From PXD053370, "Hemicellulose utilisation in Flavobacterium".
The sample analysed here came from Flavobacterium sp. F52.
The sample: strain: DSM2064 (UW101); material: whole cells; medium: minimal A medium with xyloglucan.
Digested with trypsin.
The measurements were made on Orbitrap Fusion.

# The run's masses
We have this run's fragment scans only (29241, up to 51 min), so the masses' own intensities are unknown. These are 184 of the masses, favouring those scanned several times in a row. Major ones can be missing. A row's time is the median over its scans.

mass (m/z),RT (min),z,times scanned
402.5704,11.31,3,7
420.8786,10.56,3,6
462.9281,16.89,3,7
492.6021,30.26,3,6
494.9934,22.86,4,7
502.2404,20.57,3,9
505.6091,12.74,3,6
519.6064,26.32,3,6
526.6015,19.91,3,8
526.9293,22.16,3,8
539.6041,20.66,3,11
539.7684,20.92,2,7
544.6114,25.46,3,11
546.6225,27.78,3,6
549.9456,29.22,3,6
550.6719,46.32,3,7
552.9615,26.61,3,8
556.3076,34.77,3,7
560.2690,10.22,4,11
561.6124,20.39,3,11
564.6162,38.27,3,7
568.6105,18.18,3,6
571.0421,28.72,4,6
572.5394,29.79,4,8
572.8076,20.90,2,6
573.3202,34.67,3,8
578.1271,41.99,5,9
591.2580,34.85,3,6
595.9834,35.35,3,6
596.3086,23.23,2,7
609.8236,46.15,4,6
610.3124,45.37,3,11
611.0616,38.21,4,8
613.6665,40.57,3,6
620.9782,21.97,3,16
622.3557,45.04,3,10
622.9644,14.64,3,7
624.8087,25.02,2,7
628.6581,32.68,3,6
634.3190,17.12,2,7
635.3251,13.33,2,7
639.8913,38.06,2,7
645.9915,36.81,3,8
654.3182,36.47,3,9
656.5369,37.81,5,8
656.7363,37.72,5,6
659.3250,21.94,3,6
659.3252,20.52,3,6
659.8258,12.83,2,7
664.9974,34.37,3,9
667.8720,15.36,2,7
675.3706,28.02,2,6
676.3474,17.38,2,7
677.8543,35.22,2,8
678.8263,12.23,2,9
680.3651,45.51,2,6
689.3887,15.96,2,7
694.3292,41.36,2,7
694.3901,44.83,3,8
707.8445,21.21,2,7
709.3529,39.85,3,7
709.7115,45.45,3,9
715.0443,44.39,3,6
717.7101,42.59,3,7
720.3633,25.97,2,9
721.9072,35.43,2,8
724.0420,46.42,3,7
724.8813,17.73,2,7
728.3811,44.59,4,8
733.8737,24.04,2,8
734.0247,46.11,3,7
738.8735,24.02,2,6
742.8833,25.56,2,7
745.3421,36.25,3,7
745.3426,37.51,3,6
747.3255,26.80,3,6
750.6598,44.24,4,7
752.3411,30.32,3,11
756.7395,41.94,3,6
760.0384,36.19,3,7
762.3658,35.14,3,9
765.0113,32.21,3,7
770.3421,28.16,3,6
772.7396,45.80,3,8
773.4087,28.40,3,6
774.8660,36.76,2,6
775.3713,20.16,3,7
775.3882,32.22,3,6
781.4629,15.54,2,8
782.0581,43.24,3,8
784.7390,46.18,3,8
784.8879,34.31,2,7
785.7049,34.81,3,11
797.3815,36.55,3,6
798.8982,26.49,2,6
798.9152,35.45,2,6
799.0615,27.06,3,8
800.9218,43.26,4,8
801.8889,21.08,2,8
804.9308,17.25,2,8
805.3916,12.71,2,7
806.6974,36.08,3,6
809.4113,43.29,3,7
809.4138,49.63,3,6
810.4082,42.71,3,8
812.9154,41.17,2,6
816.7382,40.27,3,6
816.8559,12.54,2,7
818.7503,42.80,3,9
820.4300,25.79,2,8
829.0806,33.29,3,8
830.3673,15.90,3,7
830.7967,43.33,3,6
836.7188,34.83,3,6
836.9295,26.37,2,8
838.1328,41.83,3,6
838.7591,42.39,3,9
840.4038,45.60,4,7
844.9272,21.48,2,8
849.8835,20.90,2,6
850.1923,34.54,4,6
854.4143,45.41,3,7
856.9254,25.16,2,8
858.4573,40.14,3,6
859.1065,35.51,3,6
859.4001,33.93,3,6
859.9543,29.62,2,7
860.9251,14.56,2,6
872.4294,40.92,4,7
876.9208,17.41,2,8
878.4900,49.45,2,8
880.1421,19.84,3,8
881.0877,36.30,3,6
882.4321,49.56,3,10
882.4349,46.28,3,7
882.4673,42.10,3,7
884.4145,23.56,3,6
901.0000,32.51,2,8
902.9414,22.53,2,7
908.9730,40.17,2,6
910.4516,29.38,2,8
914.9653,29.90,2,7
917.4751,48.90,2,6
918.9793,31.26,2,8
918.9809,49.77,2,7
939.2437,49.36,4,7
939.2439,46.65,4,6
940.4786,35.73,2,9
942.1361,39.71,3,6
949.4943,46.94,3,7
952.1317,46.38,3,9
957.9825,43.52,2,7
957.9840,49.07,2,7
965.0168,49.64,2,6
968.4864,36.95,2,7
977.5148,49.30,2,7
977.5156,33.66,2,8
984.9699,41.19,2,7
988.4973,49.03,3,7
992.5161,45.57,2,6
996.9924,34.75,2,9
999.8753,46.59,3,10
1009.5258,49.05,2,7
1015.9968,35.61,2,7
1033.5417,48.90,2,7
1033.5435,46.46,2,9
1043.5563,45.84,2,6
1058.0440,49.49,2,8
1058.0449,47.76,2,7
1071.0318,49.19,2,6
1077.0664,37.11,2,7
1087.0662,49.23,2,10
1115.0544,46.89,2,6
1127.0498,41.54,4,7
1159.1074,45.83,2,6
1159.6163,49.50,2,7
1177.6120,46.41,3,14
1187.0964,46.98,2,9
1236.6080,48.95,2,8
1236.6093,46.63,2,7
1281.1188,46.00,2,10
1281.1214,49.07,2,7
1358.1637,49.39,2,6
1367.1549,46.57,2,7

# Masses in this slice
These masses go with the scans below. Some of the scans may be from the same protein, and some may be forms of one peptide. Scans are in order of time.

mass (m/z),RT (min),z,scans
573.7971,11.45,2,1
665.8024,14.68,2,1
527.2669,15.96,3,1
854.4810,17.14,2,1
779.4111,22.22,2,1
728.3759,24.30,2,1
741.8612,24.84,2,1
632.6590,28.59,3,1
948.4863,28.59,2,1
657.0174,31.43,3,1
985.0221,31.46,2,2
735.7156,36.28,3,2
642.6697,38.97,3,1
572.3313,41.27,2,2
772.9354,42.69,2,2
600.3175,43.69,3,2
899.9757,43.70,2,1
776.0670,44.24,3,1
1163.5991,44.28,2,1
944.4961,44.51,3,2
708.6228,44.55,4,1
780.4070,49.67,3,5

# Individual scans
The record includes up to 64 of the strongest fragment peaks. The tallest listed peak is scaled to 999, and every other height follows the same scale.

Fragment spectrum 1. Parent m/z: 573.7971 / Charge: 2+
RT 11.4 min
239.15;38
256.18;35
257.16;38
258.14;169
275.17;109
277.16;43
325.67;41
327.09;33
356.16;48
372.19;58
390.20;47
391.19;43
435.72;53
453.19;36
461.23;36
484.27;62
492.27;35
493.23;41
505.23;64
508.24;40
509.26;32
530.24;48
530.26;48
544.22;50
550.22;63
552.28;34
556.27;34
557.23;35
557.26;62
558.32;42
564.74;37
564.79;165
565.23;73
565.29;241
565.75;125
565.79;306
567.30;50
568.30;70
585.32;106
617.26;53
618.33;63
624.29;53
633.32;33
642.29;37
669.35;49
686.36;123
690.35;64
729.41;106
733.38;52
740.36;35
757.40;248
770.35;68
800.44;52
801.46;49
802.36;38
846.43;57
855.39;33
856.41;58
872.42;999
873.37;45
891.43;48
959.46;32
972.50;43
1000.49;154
Peak identities: y2-H2O at 257.16 | y2-NH3 at 258.14 | y2 at 275.17 | y3-H2O at 372.19 | y3 at 390.20 | y4 at 461.23 | b4 at 484.27 | parent-H2O^2 at 564.79 | parent-NH3^2 at 565.29 | parent-NH3^2 iso1 at 565.79 | b5-H2O at 567.30 | b5 at 585.32 | internal PMTTAD at 617.26 | b6 at 686.36 | b7 at 757.40 | b8 at 872.42 | y8 at 891.43 | b9 at 1000.49
Proposed peptides:
1. RVPMTTADQK - 0.99

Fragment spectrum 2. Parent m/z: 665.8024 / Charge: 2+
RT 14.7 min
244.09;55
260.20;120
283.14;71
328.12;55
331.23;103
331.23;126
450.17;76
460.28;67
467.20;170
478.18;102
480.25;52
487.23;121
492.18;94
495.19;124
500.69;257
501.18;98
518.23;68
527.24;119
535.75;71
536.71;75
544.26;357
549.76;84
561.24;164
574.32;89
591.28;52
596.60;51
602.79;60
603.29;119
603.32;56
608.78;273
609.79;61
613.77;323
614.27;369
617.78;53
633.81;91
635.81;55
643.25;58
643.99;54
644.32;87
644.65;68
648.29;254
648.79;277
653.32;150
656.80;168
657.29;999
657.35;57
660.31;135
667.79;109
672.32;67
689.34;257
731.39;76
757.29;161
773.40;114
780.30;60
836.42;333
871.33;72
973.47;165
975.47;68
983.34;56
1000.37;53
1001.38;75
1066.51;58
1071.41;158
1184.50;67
Peak identities: b2 at 244.09 | y2 at 260.20 | y3 at 331.23 | y4 at 460.28 | a4 at 467.20 | y8^2 at 487.23 | b8-NH3^2 at 492.18 | b4 at 495.19 | b8^2 at 500.69 | y9-NH3^2 at 535.75 | y9^2 at 544.26 | y5 at 574.32 | y10^2 at 608.78 | parent-H2O^2 at 656.80 | parent-NH3^2 at 657.29 | y6-NH3 at 672.32 | y6 at 689.34 | b6 at 757.29 | y7 at 836.42 | b7 at 871.33 | y8 at 973.47 | b8-NH3 at 983.34 | b8 at 1000.37 | b9 at 1071.41 | b10 at 1184.50
Proposed peptides:
1. NENHFDNEALK - 0.99

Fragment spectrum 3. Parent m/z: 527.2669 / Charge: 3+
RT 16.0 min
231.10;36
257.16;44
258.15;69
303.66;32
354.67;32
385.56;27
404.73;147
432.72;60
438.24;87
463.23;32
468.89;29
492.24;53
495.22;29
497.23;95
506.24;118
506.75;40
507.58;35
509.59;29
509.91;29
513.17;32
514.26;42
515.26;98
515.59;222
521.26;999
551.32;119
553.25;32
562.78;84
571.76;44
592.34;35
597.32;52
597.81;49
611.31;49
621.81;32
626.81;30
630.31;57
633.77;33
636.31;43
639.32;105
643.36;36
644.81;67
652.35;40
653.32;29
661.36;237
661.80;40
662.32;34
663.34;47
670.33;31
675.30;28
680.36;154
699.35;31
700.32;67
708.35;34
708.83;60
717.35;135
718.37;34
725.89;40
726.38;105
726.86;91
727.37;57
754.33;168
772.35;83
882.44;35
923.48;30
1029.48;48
Peak identities: y2-H2O at 257.16 | y2-NH3 at 258.15 | y6^2 at 404.73 | y3 at 438.24 | b8-H2O^2 at 506.24 | internal ERID at 514.26 | parent-H2O^3 at 521.26 | y4 at 551.32 | b9-H2O^2 at 562.78 | b5-H2O at 639.32 | b10-NH3^2 at 644.81 | y10-H2O^2 at 652.35 | b10^2 at 653.32 | y10^2 at 661.36 | y5-NH3 at 663.34 | y5 at 680.36 | b11-H2O^2 at 708.35 | b11-NH3^2 at 708.83 | b11^2 at 717.35 | y11^2 at 725.89 | b6-H2O at 754.33 | b6 at 772.35 | b7-H2O at 882.44 | y7 at 923.48 | b8 at 1029.48
Proposed peptides:
1. EEERIDKELYQK - 0.99

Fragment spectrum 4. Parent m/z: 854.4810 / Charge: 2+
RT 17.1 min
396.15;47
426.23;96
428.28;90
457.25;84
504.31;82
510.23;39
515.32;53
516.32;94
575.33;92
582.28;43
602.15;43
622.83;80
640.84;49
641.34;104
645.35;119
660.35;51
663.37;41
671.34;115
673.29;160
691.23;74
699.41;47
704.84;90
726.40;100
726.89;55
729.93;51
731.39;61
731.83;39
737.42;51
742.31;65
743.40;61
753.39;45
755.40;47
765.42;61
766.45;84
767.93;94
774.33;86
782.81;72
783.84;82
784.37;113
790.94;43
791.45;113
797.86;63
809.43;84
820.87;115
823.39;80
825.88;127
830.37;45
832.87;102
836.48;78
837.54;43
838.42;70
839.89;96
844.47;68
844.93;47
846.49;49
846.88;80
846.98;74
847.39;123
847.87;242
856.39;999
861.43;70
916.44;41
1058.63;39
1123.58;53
Peak identities: y4 at 428.28 | y5 at 515.32 | b11^2 at 640.84 | y7 at 731.39 | a6 at 737.42 | b6 at 765.42 | y8 at 844.47 | b7-H2O at 846.49
Proposed peptides:
1. KKEEHIVLESSPLAK - 0.90
From: Probable membrane transporter protein (BB050_04157, A0AAC9D433, Flavobacterium anhuiense)

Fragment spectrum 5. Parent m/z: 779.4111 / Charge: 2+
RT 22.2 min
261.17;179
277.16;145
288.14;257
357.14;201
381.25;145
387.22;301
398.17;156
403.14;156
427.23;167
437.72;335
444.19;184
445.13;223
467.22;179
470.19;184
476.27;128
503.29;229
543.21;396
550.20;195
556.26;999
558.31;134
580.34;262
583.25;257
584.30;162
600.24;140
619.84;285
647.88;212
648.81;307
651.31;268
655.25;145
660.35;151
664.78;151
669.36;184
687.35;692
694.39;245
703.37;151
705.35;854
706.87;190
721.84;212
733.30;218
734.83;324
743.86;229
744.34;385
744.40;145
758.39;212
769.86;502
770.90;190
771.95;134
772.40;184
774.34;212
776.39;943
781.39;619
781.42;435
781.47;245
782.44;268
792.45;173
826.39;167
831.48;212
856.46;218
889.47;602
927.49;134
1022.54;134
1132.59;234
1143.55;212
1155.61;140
Peak identities: internal ASDE at 403.14 | b4 at 427.23 | y4 at 503.29 | b5 at 556.26 | b6 at 669.36 | y12^2 at 687.35 | y6 at 705.35 | y7-H2O at 758.39 | parent-NH3^2 at 770.90 | y7 at 776.39 | b7 at 782.44 | y8 at 889.47
Proposed peptides:
1. ALQNELLASDEARK - 0.99

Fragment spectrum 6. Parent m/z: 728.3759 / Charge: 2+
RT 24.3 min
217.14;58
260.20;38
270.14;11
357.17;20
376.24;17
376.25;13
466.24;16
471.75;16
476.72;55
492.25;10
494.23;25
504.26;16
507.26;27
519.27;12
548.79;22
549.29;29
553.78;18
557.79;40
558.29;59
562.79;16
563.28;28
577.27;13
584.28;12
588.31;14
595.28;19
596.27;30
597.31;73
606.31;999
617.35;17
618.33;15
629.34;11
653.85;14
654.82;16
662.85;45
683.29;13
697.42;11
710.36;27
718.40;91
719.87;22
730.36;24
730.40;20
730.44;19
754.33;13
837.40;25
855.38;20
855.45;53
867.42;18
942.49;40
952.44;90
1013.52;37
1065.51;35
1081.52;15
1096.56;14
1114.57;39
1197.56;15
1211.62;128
Peak identities: a2 at 217.14 | y2 at 260.20 | internal PTA at 270.14 | internal PTAS at 357.17 | y8^2 at 471.75 | internal PTASH at 494.23 | y4 at 504.26 | y9^2 at 507.26 | y10-H2O^2 at 548.79 | y10-H2O^2 iso1 at 549.29 | y10^2 at 557.79 | internal PTASHT at 595.28 | y11-H2O^2 at 597.31 | y11^2 at 606.31 | y5 at 617.35 | y12-H2O^2 at 653.85 | y12^2 at 662.85 | y6 at 718.40 | parent-NH3^2 at 719.87 | y7 at 855.45 | y8 at 942.49 | y9 at 1013.52 | b10 at 1081.52 | y10-H2O at 1096.56 | y10 at 1114.57 | y11 at 1211.62
Proposed peptides:
1. MIPTASHTLEDIK - 0.99

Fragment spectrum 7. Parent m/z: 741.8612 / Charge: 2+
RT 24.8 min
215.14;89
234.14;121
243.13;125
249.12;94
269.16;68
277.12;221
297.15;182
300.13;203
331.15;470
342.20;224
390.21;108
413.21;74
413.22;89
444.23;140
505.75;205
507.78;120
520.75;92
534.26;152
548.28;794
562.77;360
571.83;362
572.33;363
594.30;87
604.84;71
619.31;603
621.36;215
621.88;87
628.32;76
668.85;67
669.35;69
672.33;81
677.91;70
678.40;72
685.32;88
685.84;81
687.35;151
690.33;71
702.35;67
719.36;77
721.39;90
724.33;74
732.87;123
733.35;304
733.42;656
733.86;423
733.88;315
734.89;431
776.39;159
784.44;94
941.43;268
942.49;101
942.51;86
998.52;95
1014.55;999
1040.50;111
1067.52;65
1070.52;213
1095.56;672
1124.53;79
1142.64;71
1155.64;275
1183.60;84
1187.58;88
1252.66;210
Peak identities: b3 at 300.13 | b4 at 413.22 | y10-NH3^2 at 619.31 | parent-H2O^2 at 732.87 | parent-NH3^2 at 733.35 | parent-NH3^2 iso1 at 733.86 | y6-H2O at 776.39 | y8 at 1070.52 | y9 at 1183.60
Proposed peptides:
1. NNAIEFEEFNKK - 0.60
2. other - 0.40

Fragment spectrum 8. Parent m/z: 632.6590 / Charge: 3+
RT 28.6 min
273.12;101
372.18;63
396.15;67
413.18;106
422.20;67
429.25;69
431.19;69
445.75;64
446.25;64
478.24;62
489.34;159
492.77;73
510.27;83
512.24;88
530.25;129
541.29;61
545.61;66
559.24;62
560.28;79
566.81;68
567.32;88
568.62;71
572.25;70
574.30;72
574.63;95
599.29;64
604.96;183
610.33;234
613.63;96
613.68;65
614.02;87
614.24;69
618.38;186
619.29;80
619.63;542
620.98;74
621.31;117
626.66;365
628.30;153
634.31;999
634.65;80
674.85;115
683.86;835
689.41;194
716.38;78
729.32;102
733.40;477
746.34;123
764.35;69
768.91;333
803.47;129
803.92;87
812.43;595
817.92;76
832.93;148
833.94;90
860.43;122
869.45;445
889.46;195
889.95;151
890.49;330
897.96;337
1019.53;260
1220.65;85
Peak identities: b3 at 273.12 | internal NSAV at 372.18 | b5-H2O at 413.18 | b5 at 431.19 | y8^2 at 445.75 | y8^2 iso1 at 446.25 | y4 at 489.34 | y9^2 at 510.27 | b6-H2O at 512.24 | b6 at 530.25 | y10^2 at 566.81 | y10^2 iso1 at 567.32 | y11^2 at 610.33 | y5 at 618.38 | parent-H2O^3 at 626.66 | y12-H2O^2 at 674.85 | y12^2 at 683.86 | y6 at 689.41 | y13^2 at 733.40 | b8-H2O at 746.34 | b8 at 764.35 | y14^2 at 768.91 | y7 at 803.47 | y15-NH3^2 at 803.92 | y15^2 at 812.43 | y16-H2O^2 at 860.43 | y16^2 at 869.45 | y17-NH3^2 at 889.46 | y8 at 890.49 | y17^2 at 897.96 | y9 at 1019.53
Proposed peptides:
1. TGNSAVFSLESNAETLKK - 0.99

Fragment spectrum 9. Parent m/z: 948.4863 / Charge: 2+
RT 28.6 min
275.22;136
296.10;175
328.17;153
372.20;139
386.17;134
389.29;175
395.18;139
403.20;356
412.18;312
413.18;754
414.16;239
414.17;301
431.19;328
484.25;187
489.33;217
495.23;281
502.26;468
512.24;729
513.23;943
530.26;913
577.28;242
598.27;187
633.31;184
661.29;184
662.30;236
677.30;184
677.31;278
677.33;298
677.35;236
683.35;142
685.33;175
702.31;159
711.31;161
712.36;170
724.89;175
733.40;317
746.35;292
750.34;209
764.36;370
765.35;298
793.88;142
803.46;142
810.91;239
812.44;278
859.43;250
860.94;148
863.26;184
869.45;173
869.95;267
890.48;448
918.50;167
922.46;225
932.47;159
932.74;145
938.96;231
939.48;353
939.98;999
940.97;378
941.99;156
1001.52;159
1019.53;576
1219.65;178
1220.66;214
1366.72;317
The same neutral mass as scan 8, in a different charge state and at about the same time. Shared peaks include that scan's b8, y4, y7, y8, y9, y13^2, y15^2 and y16^2.
Peak identities: b5-H2O at 413.18 | b5-NH3 at 414.16 | b5 at 431.19 | y4 at 489.33 | a6 at 502.26 | b6-H2O at 512.24 | b6-NH3 at 513.23 | b6 at 530.26 | b7 at 677.33 | y13-NH3^2 at 724.89 | y13^2 at 733.40 | b8-H2O at 746.35 | b8 at 764.36 | y7 at 803.46 | y15^2 at 812.44 | b9-H2O at 859.43 | y16-NH3^2 at 860.94 | y16^2 at 869.45 | y16^2 iso1 at 869.95 | y8 at 890.48 | parent-H2O^2 at 939.48 | parent-NH3^2 at 939.98 | y9-H2O at 1001.52 | y9 at 1019.53 | y11 at 1219.65 | y11 iso1 at 1220.66 | y12 at 1366.72
Proposed peptides:
1. TGNSAVFSLESNAETLKK - 0.99

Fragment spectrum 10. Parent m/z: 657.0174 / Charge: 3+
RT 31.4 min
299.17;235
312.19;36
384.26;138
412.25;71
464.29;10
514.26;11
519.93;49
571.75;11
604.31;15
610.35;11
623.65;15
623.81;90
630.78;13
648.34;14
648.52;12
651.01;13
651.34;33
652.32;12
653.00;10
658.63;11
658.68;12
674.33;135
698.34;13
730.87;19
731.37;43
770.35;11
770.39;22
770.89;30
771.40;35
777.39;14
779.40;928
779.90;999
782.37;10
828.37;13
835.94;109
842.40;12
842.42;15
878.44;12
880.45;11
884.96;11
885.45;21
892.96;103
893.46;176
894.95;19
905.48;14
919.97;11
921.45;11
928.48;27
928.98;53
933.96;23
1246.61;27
Peak identities: b3 at 299.17 | internal PLT at 312.19 | a4 at 384.26 | b4 at 412.25 | y10^2 at 623.81 | y5 at 648.34 | parent-H2O^3 at 651.01 | parent-NH3^3 at 651.34 | y11^2 at 674.33 | y12^2 at 730.87 | y13-H2O^2 at 770.39 | y13-NH3^2 at 770.89 | y13-NH3^2 iso1 at 771.40 | y6 at 777.39 | y13^2 at 779.40 | y13^2 iso1 at 779.90 | y14^2 at 835.94 | y15^2 at 892.96 | y15^2 iso1 at 893.46 | y7 at 905.48 | y16-NH3^2 at 919.97 | y16^2 at 928.48 | y16^2 iso1 at 928.98 | y10 at 1246.61
Proposed peptides:
1. LANIPLTPEDKEMQLTR - 0.99

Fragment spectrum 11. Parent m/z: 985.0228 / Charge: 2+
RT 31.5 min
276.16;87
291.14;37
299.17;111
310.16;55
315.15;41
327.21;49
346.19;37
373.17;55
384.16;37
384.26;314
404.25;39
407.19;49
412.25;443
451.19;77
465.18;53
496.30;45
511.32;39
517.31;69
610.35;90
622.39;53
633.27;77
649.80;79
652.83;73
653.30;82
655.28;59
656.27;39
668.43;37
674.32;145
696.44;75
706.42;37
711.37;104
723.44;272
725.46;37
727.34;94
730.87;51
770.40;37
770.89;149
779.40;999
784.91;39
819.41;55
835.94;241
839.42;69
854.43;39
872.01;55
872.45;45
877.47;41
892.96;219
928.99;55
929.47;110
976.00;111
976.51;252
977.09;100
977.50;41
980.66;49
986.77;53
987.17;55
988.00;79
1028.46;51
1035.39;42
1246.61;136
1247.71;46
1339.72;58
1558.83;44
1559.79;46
Same neutral mass as scan 10, in a different charge state and at about the same time. Shared peaks include scan 10's b3, b4, y10, y11^2, y12^2, y13^2, y14^2 and y15^2.
Peak identities: y2 at 276.16 | b3 at 299.17 | internal EDK at 373.17 | a4 at 384.26 | b4 at 412.25 | y4 at 517.31 | b6 at 622.39 | y11^2 at 674.32 | b7-NH3 at 706.42 | b7 at 723.44 | y12^2 at 730.87 | y13-H2O^2 at 770.40 | y13-NH3^2 at 770.89 | y13^2 at 779.40 | y14^2 at 835.94 | y15^2 at 892.96 | parent-NH3^2 at 976.51 | y10 at 1246.61
Proposed peptides:
1. LANIPLTPEDKEMQLTR - 0.99

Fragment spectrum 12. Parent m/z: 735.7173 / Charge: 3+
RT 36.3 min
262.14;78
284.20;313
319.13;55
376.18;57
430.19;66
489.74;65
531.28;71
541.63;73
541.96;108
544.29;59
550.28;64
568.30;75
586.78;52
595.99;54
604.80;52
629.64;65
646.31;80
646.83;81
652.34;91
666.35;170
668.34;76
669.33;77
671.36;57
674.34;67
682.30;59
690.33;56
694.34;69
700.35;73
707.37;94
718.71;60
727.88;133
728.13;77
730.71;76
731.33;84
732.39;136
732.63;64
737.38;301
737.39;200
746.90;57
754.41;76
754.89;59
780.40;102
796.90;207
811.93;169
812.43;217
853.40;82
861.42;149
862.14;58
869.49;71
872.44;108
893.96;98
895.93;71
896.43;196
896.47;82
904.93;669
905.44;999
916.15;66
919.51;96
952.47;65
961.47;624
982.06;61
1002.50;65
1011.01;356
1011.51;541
Peak identities: y2 at 262.14 | b3 at 284.20 | y3 at 376.18 | y4-NH3 at 430.19 | y18^3 at 674.34 | y6-NH3 at 690.33 | y6 at 707.37 | y13-H2O^2 at 737.38 | y14^2 at 796.90 | y15^2 at 861.42 | y16-H2O^2 at 895.93 | y16-NH3^2 at 896.43 | y16^2 at 904.93 | y16^2 iso1 at 905.44 | y17-H2O^2 at 952.47 | y17^2 at 961.47 | y18-NH3^2 at 1002.50 | y18^2 at 1011.01 | y18^2 iso1 at 1011.51
Proposed peptides:
1. AIVLSETLDQANDKFLANDK - 0.90
From: Isocitrate dehydrogenase [NADP] (SAMN02927916_1731, A0ABY0LKU1, Flavobacterium anhuiense)

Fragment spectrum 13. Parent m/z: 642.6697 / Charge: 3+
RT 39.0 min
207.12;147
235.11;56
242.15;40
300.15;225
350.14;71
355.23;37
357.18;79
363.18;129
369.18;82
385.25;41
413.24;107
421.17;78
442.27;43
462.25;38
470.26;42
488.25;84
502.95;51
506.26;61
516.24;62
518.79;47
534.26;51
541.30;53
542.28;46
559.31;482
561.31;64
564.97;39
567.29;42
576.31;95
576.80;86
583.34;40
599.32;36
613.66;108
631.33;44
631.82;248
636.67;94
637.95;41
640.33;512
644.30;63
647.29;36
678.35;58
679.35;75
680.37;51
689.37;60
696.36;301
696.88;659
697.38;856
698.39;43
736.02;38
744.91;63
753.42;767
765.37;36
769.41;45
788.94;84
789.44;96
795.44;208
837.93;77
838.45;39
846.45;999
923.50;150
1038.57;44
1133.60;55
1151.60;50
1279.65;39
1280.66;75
Peak identities: a2 at 207.12 | b2 at 235.11 | internal LQ at 242.15 | internal ILQ at 355.23 | internal LQD at 357.18 | y3 at 363.18 | y4 at 462.25 | internal ILQD at 470.26 | b5-NH3 at 516.24 | y9^2 at 518.79 | y5-H2O at 541.30 | y5-NH3 at 542.28 | y5 at 559.31 | y10-H2O^2 at 567.29 | y10^2 at 576.31 | y11-H2O^2 at 631.33 | y11-NH3^2 at 631.82 | parent-NH3^3 at 636.67 | y11^2 at 640.33 | y6-H2O at 678.35 | y6-NH3 at 679.35 | y6 at 696.36 | y12^2 at 696.88 | y12^2 iso1 at 697.38 | y13-NH3^2 at 744.91 | y13^2 at 753.42 | y14^2 at 788.94 | y14^2 iso1 at 789.44 | y7 at 795.44 | y8 at 923.50 | y10-H2O at 1133.60 | y10 at 1151.60 | y11 at 1279.65 | y11 iso1 at 1280.66
Proposed peptides:
1. SFNAILQDIQVHPVTDK with an M+1 precursor - 0.90
From: Large ribosomal subunit protein bL25 (rplY, A0AAC9D188, Flavobacterium anhuiense)

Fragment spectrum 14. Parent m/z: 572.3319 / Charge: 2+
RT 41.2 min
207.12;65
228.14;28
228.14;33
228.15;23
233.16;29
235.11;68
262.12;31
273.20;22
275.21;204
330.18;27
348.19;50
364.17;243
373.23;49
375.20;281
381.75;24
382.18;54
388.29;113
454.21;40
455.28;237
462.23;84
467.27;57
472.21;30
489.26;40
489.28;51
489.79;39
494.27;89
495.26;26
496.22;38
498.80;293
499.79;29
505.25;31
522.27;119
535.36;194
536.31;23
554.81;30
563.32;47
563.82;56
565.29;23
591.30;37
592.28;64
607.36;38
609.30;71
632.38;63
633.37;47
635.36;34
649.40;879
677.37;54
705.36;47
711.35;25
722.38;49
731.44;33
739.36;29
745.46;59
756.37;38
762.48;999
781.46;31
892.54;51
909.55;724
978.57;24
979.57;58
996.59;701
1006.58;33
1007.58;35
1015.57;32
Peak identities: b2 at 235.11 | internal NF at 262.12 | y2 at 275.21 | internal SFL-H2O at 330.18 | internal SFL at 348.19 | b3-H2O at 364.17 | y6-NH3^2 at 373.23 | internal FLN at 375.20 | y6^2 at 381.75 | b3 at 382.18 | y3 at 388.29 | y7^2 at 455.28 | internal SFLN at 462.23 | a4 at 467.27 | y8-H2O^2 at 489.79 | b4 at 495.26 | y8^2 at 498.80 | internal FLNF at 522.27 | y4 at 535.36 | parent-H2O^2 at 563.32 | parent-NH3^2 at 563.82 | b5-H2O at 591.30 | b5-NH3 at 592.28 | b5 at 609.30 | y5-NH3 at 632.38 | y5 at 649.40 | y6-NH3 at 745.46 | b6 at 756.37 | y6 at 762.48 | y7-NH3 at 892.54 | y7 at 909.55 | y8-H2O at 978.57 | y8 at 996.59
Proposed peptides:
1. FSFLNFLKK - 0.99

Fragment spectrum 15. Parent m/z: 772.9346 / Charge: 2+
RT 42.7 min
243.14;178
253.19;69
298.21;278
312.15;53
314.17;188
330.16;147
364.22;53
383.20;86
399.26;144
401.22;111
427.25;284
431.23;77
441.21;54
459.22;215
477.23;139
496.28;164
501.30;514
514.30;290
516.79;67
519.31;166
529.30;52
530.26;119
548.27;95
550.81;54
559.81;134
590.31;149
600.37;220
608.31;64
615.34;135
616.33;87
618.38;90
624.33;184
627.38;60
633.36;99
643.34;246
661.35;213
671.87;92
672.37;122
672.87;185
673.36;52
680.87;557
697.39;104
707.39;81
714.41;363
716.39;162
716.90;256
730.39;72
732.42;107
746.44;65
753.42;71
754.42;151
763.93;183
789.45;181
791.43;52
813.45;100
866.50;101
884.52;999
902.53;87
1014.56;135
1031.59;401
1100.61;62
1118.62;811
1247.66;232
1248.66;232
Peak identities: b4 at 530.26 | y5 at 590.31 | b5 at 643.34 | y6 at 661.35 | parent-H2O^2 at 763.93 | y7 at 789.45 | b7-H2O at 866.50 | b7 at 884.52 | y8 at 902.53
Proposed peptides:
1. [Acetyl]-MKDIILKAENISK - 0.90
From: Lipopolysaccharide transport system ATP-binding protein (tagH, A0AAC9D2L9, Flavobacterium anhuiense)

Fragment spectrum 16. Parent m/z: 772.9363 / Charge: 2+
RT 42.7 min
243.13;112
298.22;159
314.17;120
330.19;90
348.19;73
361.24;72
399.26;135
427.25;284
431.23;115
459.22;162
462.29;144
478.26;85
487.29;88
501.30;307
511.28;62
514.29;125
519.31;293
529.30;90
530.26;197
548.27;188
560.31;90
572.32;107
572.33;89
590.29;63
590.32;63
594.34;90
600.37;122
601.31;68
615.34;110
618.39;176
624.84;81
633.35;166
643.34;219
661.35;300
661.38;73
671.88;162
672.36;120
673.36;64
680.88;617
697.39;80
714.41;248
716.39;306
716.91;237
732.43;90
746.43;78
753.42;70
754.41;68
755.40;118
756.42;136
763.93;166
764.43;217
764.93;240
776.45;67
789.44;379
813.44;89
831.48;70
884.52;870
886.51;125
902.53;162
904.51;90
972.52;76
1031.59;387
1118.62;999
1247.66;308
Same precursor as scan 15 and at about the same time. Recurring here: that scan's b4, b5, b7, y5, y6, y7 and y8.
Peak identities: b4 at 530.26 | y5-H2O at 572.32 | y5 at 590.32 | b5 at 643.34 | y6 at 661.35 | b6 at 756.42 | parent-H2O^2 at 763.93 | parent-NH3^2 at 764.43 | parent-NH3^2 iso1 at 764.93 | y7 at 789.44 | b7 at 884.52 | y8 at 902.53
Proposed peptides:
1. [Acetyl]-MKDIILKAENISK - 0.90
From: Lipopolysaccharide transport system ATP-binding protein (tagH, A0AAC9D2L9, Flavobacterium anhuiense)

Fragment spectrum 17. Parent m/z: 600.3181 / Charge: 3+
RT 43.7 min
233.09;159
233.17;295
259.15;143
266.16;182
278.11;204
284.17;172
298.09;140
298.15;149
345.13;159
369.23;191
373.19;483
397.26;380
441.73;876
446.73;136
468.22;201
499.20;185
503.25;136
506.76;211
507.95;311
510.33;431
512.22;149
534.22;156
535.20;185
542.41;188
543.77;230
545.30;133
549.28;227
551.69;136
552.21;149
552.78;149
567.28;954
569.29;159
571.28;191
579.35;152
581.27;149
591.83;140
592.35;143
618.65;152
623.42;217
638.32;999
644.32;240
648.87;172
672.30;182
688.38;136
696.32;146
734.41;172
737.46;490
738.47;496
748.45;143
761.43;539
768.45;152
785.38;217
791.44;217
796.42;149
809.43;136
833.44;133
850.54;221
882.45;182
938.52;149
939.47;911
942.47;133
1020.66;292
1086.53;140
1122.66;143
Peak identities: y2-H2O at 266.16 | b2 at 278.11 | y2 at 284.17 | y6^2 at 369.23 | y3 at 397.26 | y14^3 at 507.95 | y4 at 510.33 | y5 at 623.42 | y6 at 737.46 | y14^2 at 761.43 | y15-H2O^2 at 809.43 | y7 at 850.54 | y9 at 1020.66
Proposed peptides:
1. YNPEGMSGIINIILHK - 0.99
From: TonB-dependent receptor, plug (NU08_4360, A0A444VT04, Flavobacterium anhuiense)

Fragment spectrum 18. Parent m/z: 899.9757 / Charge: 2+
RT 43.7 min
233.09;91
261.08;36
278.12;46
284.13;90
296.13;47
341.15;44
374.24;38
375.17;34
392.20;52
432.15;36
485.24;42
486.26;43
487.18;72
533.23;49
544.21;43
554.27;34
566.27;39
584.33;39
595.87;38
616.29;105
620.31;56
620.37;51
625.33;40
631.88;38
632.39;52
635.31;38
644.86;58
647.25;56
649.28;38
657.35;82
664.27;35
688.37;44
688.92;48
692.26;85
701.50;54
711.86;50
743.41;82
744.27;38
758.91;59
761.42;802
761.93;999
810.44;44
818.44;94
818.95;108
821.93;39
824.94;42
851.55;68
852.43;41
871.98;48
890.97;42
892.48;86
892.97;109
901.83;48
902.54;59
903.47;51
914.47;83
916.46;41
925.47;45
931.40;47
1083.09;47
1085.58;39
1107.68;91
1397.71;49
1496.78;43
Peak identities: b2-NH3 at 261.08 | b2 at 278.12 | internal NPE at 341.15 | b3 at 375.17 | b4-NH3 at 487.18 | b5-NH3 at 544.21 | a6 at 664.27 | b6 at 692.26 | y14^2 at 761.42 | y14^2 iso1 at 761.93 | y15^2 at 818.44 | y15^2 iso1 at 818.95 | parent-H2O^2 at 890.97 | b9-H2O at 931.40 | y10 at 1107.68
Proposed peptides:
1. YNPEGMSGIINIILHK - 0.90
From: TonB-dependent receptor, plug (NU08_4360, A0A444VT04, Flavobacterium anhuiense)

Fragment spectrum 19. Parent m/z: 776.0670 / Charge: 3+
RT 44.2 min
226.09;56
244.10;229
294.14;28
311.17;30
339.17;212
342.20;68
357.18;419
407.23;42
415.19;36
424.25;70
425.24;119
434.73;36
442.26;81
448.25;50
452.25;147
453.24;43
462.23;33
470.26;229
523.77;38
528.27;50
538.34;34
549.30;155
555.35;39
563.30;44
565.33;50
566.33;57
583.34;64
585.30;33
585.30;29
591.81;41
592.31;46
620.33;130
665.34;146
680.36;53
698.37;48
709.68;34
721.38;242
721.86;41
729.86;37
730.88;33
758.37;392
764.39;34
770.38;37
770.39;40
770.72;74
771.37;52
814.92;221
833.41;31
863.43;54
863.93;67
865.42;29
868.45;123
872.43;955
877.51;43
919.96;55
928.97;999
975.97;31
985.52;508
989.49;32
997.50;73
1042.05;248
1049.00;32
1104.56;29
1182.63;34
Peak identities: b2-H2O at 226.09 | b2 at 244.10 | b3-H2O at 339.17 | internal LID at 342.20 | b3 at 357.18 | y8^2 at 434.73 | a4 at 442.26 | y4 at 448.25 | b4-H2O at 452.25 | b4-NH3 at 453.24 | internal EFGK at 462.23 | b4 at 470.26 | y5 at 549.30 | a5 at 555.35 | y10^2 at 563.30 | b5-H2O at 565.33 | b5 at 583.34 | y11^2 at 591.81 | y11^2 iso1 at 592.31 | y6 at 620.33 | b12^2 at 665.34 | b6-H2O at 680.36 | b6 at 698.37 | y7 at 721.38 | b13^2 at 729.86 | y14^2 at 758.37 | parent-NH3^3 at 770.39 | parent-NH3^3 iso1 at 770.72 | y15^2 at 814.92 | y16-H2O^2 at 863.43 | y16-NH3^2 at 863.93 | y8 at 868.45 | y16^2 at 872.43 | y17-H2O^2 at 919.96 | y17^2 at 928.97 | y18^2 at 985.52 | y9 at 997.50 | y19^2 at 1042.05
Proposed peptides:
1. ENLLIDLGEFGKEFTATSSVR - 0.99

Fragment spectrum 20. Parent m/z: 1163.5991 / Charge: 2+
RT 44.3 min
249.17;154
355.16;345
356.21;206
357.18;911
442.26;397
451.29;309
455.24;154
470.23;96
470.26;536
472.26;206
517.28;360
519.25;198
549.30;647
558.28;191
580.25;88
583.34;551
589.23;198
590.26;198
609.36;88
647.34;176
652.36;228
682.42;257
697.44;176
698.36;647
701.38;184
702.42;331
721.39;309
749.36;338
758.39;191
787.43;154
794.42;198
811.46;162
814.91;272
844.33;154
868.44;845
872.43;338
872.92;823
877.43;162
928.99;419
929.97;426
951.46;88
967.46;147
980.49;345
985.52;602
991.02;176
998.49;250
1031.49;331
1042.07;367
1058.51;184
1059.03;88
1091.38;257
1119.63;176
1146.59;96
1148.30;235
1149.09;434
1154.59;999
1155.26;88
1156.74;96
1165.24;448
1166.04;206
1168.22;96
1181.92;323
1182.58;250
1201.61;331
The same neutral mass as scan 19, in a different charge state and at about the same time. The peaks in common include scan 19's y5, y7, y8, y14^2, y15^2, y16^2, y18^2 and y19^2.
Peak identities: b3 at 357.18 | b4 at 470.26 | y5 at 549.30 | b5 at 583.34 | b6 at 698.36 | y7 at 721.39 | y14-H2O^2 at 749.36 | y14^2 at 758.39 | b7-NH3 at 794.42 | b7 at 811.46 | y15^2 at 814.91 | y8 at 868.44 | y16^2 at 872.43 | y17^2 at 928.99 | b9-NH3 at 980.49 | y18^2 at 985.52 | y19^2 at 1042.07 | parent-H2O^2 at 1154.59 | b11 at 1201.61
Proposed peptides:
1. ENLLIDLGEFGKEFTATSSVR - 0.98

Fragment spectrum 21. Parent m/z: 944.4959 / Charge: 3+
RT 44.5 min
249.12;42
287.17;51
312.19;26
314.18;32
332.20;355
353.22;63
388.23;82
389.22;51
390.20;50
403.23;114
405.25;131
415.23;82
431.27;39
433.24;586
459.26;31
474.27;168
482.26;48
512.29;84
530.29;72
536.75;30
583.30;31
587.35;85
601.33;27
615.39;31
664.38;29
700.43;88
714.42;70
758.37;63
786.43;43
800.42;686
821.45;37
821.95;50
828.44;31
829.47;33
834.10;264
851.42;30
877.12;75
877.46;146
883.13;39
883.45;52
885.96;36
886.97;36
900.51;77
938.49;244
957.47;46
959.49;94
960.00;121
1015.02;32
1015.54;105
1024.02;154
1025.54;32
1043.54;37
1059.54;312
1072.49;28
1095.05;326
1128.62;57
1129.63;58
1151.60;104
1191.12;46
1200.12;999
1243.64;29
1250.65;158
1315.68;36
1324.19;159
Peak identities: internal FT at 249.12 | internal TPI at 312.19 | b3-H2O at 314.18 | b3 at 332.20 | internal PIAA at 353.22 | y4 at 403.23 | a4 at 405.25 | b4-H2O at 415.23 | b4 at 433.24 | internal IFTP at 459.26 | y5 at 474.27 | internal PIAAE at 482.26 | b5-H2O at 512.29 | b5 at 530.29 | y6 at 587.35 | y13^2 at 664.38 | y7 at 700.43 | b7 at 714.42 | y16^2 at 821.45 | y16^2 iso1 at 821.95 | y8 at 829.47 | y24^3 at 834.10 | y17-NH3^2 at 877.46 | y17^2 at 885.96 | y9 at 900.51 | parent-H2O^3 at 938.49 | b18-H2O^2 at 957.47 | y18^2 at 959.49 | y18^2 iso1 at 960.00 | y19-H2O^2 at 1015.02 | y10 at 1015.54 | y19^2 at 1024.02 | b10-H2O at 1043.54 | y20^2 at 1059.54 | y21^2 at 1095.05 | y11 at 1128.62 | y11 iso1 at 1129.63 | y22^2 at 1151.60 | y23-H2O^2 at 1191.12 | y23^2 at 1200.12 | b12-H2O at 1243.64 | b24^2 at 1250.65 | y25-NH3^2 at 1315.68 | y25^2 at 1324.19
Proposed peptides:
1. AIFTPIAAEFEANEAKIDAELIAAQGK - 0.99

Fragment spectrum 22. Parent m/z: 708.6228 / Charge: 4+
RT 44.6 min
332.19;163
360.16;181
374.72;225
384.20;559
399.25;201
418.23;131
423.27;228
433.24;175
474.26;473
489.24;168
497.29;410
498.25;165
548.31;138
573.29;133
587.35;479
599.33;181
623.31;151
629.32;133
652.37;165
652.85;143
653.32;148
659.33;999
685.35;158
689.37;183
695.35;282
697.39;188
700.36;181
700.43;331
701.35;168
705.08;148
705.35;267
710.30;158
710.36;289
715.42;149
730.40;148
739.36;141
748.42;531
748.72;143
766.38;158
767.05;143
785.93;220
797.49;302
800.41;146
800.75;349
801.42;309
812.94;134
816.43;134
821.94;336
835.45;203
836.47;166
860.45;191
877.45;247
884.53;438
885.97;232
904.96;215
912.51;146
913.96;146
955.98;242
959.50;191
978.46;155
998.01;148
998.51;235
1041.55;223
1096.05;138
Same neutral mass as scan 21, at another charge and at about the same time. Recurring here: that scan's b3, b4, y5, y6, y7, y17^2 and y18^2.
Peak identities: b3 at 332.19 | b4 at 433.24 | y5 at 474.26 | y6 at 587.35 | internal PIAAEF at 629.32 | y7 at 700.43 | y15^2 at 785.93 | y23^3 at 800.41 | y23^3 iso1 at 800.75 | y16-NH3^2 at 812.94 | y17-NH3^2 at 877.45 | y17^2 at 885.97 | y18^2 at 959.50 | y10-NH3 at 998.51
Proposed peptides:
1. AIFTPIAAEFEANEAKIDAELIAAQGK - 0.90

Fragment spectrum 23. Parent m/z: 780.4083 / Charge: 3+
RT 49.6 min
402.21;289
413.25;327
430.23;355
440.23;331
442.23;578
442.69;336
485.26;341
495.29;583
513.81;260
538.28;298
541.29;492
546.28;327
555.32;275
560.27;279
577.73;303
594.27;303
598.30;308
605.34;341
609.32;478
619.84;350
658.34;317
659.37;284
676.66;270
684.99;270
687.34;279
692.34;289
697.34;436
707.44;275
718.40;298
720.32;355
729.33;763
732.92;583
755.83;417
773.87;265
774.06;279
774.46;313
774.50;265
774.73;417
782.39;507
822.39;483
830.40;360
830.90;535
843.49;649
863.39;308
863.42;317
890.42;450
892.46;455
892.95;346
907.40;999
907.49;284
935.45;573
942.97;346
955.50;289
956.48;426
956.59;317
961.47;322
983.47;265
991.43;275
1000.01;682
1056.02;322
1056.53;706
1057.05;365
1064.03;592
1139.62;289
Peak identities: none
Proposed peptides: not identified

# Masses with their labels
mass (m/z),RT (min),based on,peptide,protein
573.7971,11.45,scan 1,RVPMTTADQK,-
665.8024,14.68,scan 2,NENHFDNEALK,-
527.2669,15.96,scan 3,EEERIDKELYQK,-
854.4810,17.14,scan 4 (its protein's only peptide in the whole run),KKEEHIVLESSPLAK,Probable membrane transporter protein (A0AAC9D433) (rests on one peptide)
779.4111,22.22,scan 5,ALQNELLASDEARK,-
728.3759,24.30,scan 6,MIPTASHTLEDIK,-
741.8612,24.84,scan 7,NNAIEFEEFNKK (uncertain),-
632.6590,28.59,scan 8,TGNSAVFSLESNAETLKK,-
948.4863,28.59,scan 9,TGNSAVFSLESNAETLKK,-
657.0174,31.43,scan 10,LANIPLTPEDKEMQLTR,-
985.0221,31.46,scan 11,LANIPLTPEDKEMQLTR,-
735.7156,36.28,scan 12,AIVLSETLDQANDKFLANDK,Isocitrate dehydrogenase [NADP] (A0ABY0LKU1)
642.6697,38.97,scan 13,SFNAILQDIQVHPVTDK with an M+1 precursor,rplY
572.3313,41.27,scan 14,FSFLNFLKK,-
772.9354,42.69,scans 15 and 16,[Acetyl]-MKDIILKAENISK,tagH
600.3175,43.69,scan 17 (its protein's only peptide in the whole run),YNPEGMSGIINIILHK,"TonB-dependent receptor, plug (A0A444VT04) (rests on one peptide)"
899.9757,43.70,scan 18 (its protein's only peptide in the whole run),YNPEGMSGIINIILHK,"TonB-dependent receptor, plug (A0A444VT04) (rests on one peptide)"
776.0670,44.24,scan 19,ENLLIDLGEFGKEFTATSSVR,-
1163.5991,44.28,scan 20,ENLLIDLGEFGKEFTATSSVR,-
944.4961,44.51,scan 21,AIFTPIAAEFEANEAKIDAELIAAQGK,-
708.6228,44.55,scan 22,AIFTPIAAEFEANEAKIDAELIAAQGK,-
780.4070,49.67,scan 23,unknown,-